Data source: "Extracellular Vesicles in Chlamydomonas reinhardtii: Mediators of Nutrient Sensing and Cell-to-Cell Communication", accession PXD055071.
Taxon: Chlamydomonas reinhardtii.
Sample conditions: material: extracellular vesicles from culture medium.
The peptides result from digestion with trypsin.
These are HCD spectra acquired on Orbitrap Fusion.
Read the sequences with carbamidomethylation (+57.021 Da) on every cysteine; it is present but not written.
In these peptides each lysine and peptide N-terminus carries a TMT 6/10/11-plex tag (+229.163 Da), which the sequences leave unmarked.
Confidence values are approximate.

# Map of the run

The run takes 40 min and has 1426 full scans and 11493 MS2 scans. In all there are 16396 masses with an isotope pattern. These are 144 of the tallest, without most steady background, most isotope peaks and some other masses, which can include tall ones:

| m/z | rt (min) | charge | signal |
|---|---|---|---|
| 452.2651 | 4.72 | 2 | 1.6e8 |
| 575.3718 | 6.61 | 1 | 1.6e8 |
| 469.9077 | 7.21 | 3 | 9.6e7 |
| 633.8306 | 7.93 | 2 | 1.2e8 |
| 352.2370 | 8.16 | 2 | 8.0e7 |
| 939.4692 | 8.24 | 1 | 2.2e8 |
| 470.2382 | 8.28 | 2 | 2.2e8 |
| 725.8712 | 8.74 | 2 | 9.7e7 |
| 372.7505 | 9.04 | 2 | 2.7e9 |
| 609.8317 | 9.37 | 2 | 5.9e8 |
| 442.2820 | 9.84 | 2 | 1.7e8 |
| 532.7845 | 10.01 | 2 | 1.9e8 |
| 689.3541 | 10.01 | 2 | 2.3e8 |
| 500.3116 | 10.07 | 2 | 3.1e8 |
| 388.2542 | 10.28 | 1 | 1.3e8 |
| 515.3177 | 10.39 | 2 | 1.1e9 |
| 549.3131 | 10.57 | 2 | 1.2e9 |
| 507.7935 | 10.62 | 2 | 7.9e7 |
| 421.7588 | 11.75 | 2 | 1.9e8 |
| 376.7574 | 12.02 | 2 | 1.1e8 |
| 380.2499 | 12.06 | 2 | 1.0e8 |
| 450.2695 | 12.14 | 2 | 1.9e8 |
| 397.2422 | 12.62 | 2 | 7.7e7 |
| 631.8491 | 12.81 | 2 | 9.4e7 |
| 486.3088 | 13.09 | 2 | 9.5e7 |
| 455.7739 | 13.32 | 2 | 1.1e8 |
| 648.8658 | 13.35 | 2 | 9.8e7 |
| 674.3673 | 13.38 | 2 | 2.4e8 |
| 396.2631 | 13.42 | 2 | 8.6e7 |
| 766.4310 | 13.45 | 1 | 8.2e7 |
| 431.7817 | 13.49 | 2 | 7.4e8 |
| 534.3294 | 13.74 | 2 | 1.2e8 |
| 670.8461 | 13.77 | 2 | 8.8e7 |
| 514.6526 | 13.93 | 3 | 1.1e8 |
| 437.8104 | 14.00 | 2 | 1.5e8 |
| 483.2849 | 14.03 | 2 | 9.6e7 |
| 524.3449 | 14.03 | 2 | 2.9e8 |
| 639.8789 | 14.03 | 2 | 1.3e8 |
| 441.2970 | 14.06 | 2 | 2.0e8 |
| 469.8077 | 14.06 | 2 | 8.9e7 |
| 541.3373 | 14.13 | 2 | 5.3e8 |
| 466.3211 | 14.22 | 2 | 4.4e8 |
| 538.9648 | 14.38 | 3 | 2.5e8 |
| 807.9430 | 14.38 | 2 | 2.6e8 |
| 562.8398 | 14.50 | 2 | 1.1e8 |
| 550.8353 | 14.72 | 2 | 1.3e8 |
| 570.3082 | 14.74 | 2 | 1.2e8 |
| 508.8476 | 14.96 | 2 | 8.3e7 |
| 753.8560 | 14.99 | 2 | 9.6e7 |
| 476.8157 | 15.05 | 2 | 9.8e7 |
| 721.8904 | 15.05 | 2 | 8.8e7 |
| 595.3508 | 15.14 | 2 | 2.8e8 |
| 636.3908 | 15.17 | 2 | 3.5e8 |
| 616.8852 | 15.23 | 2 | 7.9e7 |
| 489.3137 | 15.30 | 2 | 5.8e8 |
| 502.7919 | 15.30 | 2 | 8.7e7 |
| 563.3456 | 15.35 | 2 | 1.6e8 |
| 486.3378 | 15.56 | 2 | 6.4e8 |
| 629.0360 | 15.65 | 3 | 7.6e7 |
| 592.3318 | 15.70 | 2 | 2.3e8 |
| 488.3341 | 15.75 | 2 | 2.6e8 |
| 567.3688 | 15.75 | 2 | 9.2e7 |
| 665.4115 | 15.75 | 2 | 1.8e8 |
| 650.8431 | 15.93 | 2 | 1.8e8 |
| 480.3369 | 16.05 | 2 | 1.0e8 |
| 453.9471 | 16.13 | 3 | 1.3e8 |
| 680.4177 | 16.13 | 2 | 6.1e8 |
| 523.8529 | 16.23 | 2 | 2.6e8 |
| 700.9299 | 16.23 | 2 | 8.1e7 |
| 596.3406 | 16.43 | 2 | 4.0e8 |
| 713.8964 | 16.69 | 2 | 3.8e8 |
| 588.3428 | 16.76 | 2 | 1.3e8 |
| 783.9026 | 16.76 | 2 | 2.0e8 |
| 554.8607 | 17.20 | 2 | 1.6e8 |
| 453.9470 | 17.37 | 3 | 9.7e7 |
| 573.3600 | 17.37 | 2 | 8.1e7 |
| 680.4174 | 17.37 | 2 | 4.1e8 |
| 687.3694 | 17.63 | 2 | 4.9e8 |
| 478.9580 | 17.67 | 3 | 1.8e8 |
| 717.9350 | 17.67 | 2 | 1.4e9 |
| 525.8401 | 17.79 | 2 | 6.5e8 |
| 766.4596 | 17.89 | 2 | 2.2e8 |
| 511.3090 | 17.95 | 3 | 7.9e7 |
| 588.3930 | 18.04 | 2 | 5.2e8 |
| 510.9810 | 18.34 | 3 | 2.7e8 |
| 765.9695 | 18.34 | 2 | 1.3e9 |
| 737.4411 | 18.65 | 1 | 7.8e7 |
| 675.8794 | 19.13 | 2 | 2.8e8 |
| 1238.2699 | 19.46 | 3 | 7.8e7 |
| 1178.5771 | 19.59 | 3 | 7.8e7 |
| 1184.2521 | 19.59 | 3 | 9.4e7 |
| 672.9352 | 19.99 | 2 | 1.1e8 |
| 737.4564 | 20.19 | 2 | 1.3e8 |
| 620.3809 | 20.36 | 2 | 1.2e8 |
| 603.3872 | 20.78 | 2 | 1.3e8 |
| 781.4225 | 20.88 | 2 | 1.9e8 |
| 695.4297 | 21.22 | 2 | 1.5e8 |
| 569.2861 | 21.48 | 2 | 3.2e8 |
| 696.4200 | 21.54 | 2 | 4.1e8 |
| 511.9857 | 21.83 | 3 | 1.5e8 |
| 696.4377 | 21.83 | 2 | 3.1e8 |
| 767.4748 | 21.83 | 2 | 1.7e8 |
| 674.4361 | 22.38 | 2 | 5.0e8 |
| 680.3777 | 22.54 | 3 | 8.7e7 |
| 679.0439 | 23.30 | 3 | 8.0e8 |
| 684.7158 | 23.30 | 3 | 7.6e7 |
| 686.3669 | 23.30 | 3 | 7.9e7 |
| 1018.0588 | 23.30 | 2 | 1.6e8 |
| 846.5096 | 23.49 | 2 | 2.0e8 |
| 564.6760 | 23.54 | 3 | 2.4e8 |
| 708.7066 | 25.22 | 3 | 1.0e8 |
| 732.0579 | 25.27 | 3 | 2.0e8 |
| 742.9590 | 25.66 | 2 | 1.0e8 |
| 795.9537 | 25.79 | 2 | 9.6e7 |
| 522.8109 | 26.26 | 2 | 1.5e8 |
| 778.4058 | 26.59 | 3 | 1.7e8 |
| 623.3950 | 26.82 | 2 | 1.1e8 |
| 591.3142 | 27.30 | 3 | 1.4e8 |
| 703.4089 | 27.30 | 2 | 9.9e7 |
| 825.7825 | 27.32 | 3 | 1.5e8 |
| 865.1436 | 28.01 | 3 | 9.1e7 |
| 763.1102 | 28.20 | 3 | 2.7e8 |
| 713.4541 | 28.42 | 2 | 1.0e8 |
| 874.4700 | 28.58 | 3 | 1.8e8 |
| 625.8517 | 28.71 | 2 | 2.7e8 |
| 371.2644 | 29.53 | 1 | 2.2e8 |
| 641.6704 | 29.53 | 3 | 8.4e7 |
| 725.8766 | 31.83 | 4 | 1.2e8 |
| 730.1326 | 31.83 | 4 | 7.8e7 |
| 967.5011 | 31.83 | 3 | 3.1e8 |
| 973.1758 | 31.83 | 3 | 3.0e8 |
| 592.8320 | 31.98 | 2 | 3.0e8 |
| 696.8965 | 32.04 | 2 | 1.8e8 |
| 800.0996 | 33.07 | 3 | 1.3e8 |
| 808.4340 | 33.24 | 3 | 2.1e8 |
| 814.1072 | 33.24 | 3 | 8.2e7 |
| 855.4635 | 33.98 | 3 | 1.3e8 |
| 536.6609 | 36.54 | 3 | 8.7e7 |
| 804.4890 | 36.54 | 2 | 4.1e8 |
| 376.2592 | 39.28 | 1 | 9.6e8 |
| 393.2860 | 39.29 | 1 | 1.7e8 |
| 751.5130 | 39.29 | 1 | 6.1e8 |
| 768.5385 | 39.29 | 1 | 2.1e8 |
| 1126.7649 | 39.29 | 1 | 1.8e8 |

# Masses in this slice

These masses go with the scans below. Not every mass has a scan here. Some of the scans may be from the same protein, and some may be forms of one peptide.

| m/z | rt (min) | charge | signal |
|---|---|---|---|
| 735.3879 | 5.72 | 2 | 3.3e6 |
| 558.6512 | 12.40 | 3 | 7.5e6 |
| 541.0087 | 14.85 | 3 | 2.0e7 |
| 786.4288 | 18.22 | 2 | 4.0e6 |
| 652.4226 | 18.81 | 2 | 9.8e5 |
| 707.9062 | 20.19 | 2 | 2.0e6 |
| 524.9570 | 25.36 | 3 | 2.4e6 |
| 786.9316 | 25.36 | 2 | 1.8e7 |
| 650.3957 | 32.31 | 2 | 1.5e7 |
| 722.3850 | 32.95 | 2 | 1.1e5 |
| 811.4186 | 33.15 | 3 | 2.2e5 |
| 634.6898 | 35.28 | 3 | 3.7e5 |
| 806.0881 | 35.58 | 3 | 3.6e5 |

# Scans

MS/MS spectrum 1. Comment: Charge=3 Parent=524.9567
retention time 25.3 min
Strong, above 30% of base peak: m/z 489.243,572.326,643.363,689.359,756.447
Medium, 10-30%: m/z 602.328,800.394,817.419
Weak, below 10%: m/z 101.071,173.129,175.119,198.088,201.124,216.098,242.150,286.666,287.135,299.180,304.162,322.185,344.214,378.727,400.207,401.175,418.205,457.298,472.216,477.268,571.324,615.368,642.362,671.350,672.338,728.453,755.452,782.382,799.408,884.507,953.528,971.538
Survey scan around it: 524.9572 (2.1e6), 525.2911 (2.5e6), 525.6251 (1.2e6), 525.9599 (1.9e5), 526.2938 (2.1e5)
First choice: NLDALQSLANER
Assignment confidence: 99%
Close rivals: none
Assignments: b4 (643.363); y6 (689.359); b3 (572.326); y4 (489.243); b5 (756.447); y7 (817.419); y5 (602.328); y7-NH3 (800.394); y3 (418.205); y7-H2O^2 (400.207); y7-H2O (799.408); b2 (457.298); y1 (175.119); a5 (728.453); b7-H2O (953.528); a4 (615.368); b6 (884.507); int(SL-CO) (173.129); b1 (344.214); imm Q (101.071); int(QS-H2O) (198.088); b7 (971.538); y3-NH3 (401.175); y4-NH3 (472.216); int(LQ) (242.150); y2 (304.162); y6-H2O (671.350); y6-NH3 (672.338); int(QS) (216.098); y2-NH3 (287.135); int(SL) (201.124)

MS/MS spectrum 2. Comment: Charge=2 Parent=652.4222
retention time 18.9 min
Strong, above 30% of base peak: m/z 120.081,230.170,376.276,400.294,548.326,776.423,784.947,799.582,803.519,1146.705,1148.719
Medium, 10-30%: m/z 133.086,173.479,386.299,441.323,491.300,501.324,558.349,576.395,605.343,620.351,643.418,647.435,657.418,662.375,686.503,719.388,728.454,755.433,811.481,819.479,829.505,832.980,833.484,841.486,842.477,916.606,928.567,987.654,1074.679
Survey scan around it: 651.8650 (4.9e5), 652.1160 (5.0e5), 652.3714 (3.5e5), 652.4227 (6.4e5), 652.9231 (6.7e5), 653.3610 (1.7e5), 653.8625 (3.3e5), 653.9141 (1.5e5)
First choice: SALGVATVK
Assignment confidence: 99%
Close rivals: none
Assignments: y1 (376.276); tag ion (230.170); y6 (803.519); b3 (501.324); b5 (657.418); y4 (647.435); b6 (728.454); y3 (576.395); b7-H2O (811.481); b4 (558.349); prec-H2O^2 (643.418); b7 (829.505); b8 (928.567); y7 (916.606); y8 (987.654)

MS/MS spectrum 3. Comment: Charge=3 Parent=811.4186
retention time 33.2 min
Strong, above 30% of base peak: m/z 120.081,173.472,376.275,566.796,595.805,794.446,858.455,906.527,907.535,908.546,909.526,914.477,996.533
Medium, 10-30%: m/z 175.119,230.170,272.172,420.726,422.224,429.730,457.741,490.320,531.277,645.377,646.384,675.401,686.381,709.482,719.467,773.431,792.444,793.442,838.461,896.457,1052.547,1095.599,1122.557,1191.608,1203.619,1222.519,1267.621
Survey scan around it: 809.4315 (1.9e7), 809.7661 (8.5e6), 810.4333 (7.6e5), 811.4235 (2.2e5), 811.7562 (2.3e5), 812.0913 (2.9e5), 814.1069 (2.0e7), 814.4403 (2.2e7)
First choice: LADNEAAFAALGVEAAAAQM(ox)PR
Assignment confidence: 60%
Close rivals: none
Assignments: b7 (914.477); imm F (120.081); tag ion (230.170); y11-CH4SO (1052.547); y2 (272.172); b7-H2O (896.457); y1 (175.119); b10 (1203.619)

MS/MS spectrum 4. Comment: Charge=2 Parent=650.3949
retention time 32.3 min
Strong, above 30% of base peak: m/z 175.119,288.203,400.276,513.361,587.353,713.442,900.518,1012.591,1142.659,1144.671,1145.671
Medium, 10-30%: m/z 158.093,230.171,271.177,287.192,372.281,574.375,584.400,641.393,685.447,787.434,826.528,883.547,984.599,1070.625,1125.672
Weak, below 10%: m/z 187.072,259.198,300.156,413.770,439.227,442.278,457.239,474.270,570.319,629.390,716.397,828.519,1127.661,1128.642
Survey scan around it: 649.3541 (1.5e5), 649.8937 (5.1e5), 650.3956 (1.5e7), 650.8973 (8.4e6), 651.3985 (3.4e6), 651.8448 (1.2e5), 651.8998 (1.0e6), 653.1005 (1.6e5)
First choice: GILAEIGELR
Assignment confidence: 99%
Close rivals: none
Assignments: y2 (288.203); b5 (713.442); b8 (1012.591); y1 (175.119); y5 (587.353); b2 (400.276); y8 (900.518); b3 (513.361); tag ion (230.171); b4 (584.400); b6 (826.528); b7 (883.547); y7 (787.434); b1 (287.192); a2 (372.281); y2-NH3 (271.177); prec-H2O^2 (641.393); a8 (984.599); a5 (685.447); b9 (1125.672); y1-NH3 (158.093); y6 (716.397); y4 (474.270); y4-NH3 (457.239); int(EIG) (300.156); int(GE) (187.072); a1 (259.198)

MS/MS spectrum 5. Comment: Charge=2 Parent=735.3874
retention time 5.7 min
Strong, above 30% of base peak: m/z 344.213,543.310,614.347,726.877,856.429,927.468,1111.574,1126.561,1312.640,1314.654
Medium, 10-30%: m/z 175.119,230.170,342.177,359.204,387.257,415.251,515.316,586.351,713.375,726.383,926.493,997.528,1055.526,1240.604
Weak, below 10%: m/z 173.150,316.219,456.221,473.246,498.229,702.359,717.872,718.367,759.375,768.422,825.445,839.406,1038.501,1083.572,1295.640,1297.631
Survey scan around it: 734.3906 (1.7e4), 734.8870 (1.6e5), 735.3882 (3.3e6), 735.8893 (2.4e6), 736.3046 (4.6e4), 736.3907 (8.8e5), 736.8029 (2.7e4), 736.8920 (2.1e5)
First choice: NAQAPGGTANPSR
Assignment confidence: 99%
Close rivals: none
Assignments: y9 (856.429); b4 (614.347); prec-NH3^2 (726.877); b3 (543.310); y10 (927.468); b1 (344.213); b10 (1111.574); y12 (1126.561); b2 (415.251); y11 (1055.526); prec-H2O^2 (726.383); y3-NH3 (342.177); tag ion (230.170); y1 (175.119); y3 (359.204); a4 (586.351); a3 (515.316); a2 (387.257); b8 (926.493); b9 (997.528); y9-NH3 (839.406); y4-NH3 (456.221); y11-NH3 (1038.501); a1 (316.219); y8 (759.375); int(PGGTAN) (498.229); b7 (825.445); a10 (1083.572); y4 (473.246); b6 (768.422); y7 (702.359)

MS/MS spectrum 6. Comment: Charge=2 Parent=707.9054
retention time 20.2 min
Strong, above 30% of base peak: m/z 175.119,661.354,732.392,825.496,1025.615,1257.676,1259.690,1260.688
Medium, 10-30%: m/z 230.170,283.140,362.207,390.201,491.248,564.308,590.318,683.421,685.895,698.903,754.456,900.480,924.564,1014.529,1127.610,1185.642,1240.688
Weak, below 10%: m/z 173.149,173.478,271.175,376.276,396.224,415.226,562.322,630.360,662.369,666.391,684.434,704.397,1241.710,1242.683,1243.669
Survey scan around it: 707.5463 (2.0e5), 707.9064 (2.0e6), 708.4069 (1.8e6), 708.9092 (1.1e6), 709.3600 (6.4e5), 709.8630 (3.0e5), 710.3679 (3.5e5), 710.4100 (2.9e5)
First choice: CTVAAPANLIR
Assignment confidence: 99%
Close rivals: none
Assignments: b5 (732.392); y10 (1025.615); y8 (825.496); b4 (661.354); y1 (175.119); tag ion (230.170); b8 (1014.529); b1 (390.201); y9 (924.564); b3 (590.318); y6 (683.421); y7 (754.456); b9 (1127.610); b2 (491.248); prec-H2O^2 (698.903); int(PAN) (283.140); b7 (900.480); a1 (362.207); b10 (1240.688); a3 (562.322); y6-NH3 (666.391); y2-NH3 (271.175); a5 (704.397); int(PANL) (396.224)

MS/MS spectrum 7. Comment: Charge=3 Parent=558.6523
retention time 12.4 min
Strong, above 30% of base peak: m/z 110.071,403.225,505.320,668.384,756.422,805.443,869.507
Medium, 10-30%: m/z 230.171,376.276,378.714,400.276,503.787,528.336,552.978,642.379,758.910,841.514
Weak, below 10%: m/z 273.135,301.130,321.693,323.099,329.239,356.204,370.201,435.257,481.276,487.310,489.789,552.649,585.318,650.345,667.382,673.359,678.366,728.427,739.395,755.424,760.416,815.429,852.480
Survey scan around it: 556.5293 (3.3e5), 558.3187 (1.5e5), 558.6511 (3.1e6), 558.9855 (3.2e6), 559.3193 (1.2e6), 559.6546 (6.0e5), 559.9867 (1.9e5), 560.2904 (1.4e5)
First choice: VAQNNIHYEK
Assignment confidence: 99%
Close rivals: none
Assignments: y3 (668.384); b5 (756.422); y4 (805.443); y2 (505.320); b6 (869.507); imm H (110.071); y4^2 (403.225); b4 (642.379); b3 (528.336); y1 (376.276); b7^2 (503.787); a6 (841.514); prec-NH3^3 (552.978); b2 (400.276); tag ion (230.171); a5 (728.427); b1 (329.239); int(HY) (301.130); b5-NH3 (739.395); int(HY-CO) (273.135); y9^2 (673.359); b8^2 (585.318); y2-H2O (487.310); prec-H2O^3 (552.649); b6-NH3 (852.480)

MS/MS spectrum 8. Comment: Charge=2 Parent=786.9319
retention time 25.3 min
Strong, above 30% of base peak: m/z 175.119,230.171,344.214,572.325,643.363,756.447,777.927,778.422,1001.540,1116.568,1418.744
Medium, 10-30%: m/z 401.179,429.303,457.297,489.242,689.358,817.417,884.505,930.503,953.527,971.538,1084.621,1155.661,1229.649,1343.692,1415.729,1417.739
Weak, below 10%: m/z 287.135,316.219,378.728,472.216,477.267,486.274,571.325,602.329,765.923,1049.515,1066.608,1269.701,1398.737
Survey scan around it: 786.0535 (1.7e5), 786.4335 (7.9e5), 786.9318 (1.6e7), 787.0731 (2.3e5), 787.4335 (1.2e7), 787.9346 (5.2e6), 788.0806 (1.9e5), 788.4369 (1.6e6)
Same neutral mass as scan 1, in a different charge state and at about the same time. Shared peaks include that scan's b5, b6, b7, y1, y4, y5, y6 and y7.
First choice: NLDALQSLANER
Assignment confidence: 99%
Close rivals: none
Assignments: b3 (572.325); y9 (1001.540); prec-NH3^2 (778.422); b5 (756.447); y10 (1116.568); b1 (344.214); b4 (643.363); tag ion (230.171); y1 (175.119); prec-H2O^2 (777.927); b6 (884.505); y11 (1229.649); b7 (971.538); y7 (817.417); b2 (457.297); y8 (930.503); y6 (689.358); b7-H2O (953.527); b9 (1155.661); y3-NH3 (401.179); b8 (1084.621); a2 (429.303); y4 (489.242); a1 (316.219); b8-H2O (1066.608); b11 (1398.737); y5 (602.329); b10 (1269.701); y4-NH3 (472.216); y2-NH3 (287.135)

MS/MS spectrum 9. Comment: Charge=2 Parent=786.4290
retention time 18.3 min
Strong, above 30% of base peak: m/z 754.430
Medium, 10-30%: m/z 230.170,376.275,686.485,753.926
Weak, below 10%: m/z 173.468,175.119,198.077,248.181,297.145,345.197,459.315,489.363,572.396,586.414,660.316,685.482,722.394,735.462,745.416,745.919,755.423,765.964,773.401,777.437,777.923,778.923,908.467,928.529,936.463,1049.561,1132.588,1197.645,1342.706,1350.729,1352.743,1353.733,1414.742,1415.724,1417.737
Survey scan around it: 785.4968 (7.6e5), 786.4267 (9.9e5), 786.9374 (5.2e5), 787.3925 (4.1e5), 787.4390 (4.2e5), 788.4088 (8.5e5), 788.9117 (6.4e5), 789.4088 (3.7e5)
First choice: DNNSIYLM(ox)K
Assignment confidence: 90%
Close rivals: none
Assignments: prec-CH4SO^2 (754.430); tag ion (230.170); y1 (376.275); b6 (936.463); b5 (773.401); y4-CH4SO (735.462); b4 (660.316); a6 (908.467); prec-NH3^2 (777.923); b1 (345.197); y2-CH4SO (459.315); y3-CH4SO (572.396); b8-CH4SO (1132.588)

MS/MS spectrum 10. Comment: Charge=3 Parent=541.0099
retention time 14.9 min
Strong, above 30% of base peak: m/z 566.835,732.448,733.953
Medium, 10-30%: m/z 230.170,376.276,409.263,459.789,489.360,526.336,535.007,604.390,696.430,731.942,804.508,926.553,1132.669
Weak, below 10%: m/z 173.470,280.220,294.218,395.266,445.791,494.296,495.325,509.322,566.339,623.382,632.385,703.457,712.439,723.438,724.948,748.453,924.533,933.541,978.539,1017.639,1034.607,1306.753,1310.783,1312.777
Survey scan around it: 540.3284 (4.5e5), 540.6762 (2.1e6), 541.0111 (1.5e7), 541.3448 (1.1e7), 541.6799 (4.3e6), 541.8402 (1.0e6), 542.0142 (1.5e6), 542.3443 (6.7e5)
First choice: KTETVDIK
Assignment confidence: 99%
Close rivals: none
Assignments: b6^2 (566.835); y2 (489.360); b3^2 (409.263); tag ion (230.170); y3 (604.390); b4^2 (459.789); y5 (804.508); y1 (376.276); prec-H2O^3 (535.007); b6 (1132.669); b5^2 (509.322); y4 (703.457); y7 (1034.607); b7^2 (623.382); b1^2 (294.218); y6 (933.541); b5 (1017.639)

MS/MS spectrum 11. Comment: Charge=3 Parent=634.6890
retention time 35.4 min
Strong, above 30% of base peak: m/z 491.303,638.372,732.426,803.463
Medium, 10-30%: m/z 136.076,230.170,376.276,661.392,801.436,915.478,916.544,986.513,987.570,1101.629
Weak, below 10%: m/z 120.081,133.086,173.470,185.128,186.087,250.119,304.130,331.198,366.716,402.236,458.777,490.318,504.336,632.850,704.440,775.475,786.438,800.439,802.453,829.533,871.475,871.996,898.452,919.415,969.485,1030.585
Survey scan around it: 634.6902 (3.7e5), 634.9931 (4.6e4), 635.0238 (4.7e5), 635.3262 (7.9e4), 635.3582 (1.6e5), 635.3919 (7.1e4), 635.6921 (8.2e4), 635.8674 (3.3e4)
First choice: LFNGAALANYFDK
Assignment confidence: 99%
Close rivals: none
Assignments: b6 (803.463); y3 (638.372); y2 (491.303); b5 (732.426); y1 (376.276); b4 (661.392); b7 (916.544); y5 (915.478); y4 (801.436); imm Y (136.076); b9 (1101.629); tag ion (230.170); y6 (986.513); y6-NH3 (969.485); y5-NH3 (898.452); b6-NH3 (786.438); imm F (120.081); b2 (490.318); int(AN) (186.087); int(AL) (185.128)

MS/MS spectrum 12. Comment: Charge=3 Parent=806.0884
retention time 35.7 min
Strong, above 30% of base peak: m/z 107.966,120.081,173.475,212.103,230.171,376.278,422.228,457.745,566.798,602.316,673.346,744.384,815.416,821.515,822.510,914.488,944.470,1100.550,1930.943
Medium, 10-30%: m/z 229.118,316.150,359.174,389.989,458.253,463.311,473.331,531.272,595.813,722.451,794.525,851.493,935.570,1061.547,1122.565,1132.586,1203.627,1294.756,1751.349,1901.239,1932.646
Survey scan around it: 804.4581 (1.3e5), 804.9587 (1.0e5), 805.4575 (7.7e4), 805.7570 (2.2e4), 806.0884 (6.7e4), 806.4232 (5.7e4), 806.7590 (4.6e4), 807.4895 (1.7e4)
First choice: LADNEAAFAALGVEAAAAQMPR
Assignment confidence: 99%
Close rivals: none
Assignments: y11 (1100.550); b7 (914.488); imm F (120.081); y9 (944.470); y5 (602.316); tag ion (230.171); y8 (815.416); y6 (673.346); y7 (744.384); y4 (531.272); b10 (1203.627); b9 (1132.586); b8 (1061.547)

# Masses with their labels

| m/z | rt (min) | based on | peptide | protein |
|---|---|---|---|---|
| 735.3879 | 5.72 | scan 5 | NAQAPGGTANPSR | Uncharacterized protein (A8J613) |
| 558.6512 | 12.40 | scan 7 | VAQNNIHYEK | BRO1 domain-containing protein (A0A2K3E4X9) |
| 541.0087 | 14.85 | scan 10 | KTETVDIK | BRO1 domain-containing protein (A0A2K3E4X9) |
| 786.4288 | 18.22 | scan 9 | DNNSIYLM(ox)K | BRO1 domain-containing protein (A0A2K3E4X9) |
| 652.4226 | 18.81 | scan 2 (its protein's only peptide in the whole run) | SALGVATVK | Uncharacterized protein (A0A2K3DE49) (rests on one peptide) |
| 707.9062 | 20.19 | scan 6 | CTVAAPANLIR | Uncharacterized protein (A8J613) |
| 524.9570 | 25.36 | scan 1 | NLDALQSLANER | BRO1 domain-containing protein (A0A2K3E4X9) |
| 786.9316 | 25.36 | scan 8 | NLDALQSLANER | BRO1 domain-containing protein (A0A2K3E4X9) |
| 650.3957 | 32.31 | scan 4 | GILAEIGELR | BRO1 domain-containing protein (A0A2K3E4X9) |
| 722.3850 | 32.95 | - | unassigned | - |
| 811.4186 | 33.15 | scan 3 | LADNEAAFAALGVEAAAAQM(ox)PR (uncertain) | BRO1 domain-containing protein (A0A2K3E4X9), if the peptide is right |
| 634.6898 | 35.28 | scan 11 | LFNGAALANYFDK | BRO1 domain-containing protein (A0A2K3E4X9) |
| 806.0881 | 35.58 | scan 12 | LADNEAAFAALGVEAAAAQMPR | BRO1 domain-containing protein (A0A2K3E4X9) |

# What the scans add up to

- Scans 1, 4, 7, 8, 9, 10, 11 and 12: 7 peptides of BRO1 domain-containing protein (CHLRE_01g004350v5, A0A2K3E4X9). These scans cover residues 15-22, 109-118, 228-240, 320-328, 443-452, 521-542 and 565-576 of its 893 residues. Scan 3 may belong here too.
- Scans 5 and 6: 2 peptides of Uncharacterized protein (CHLRE_12g520050v5, A8J613). These scans cover residues 186-198 and 222-232 of its 274 residues.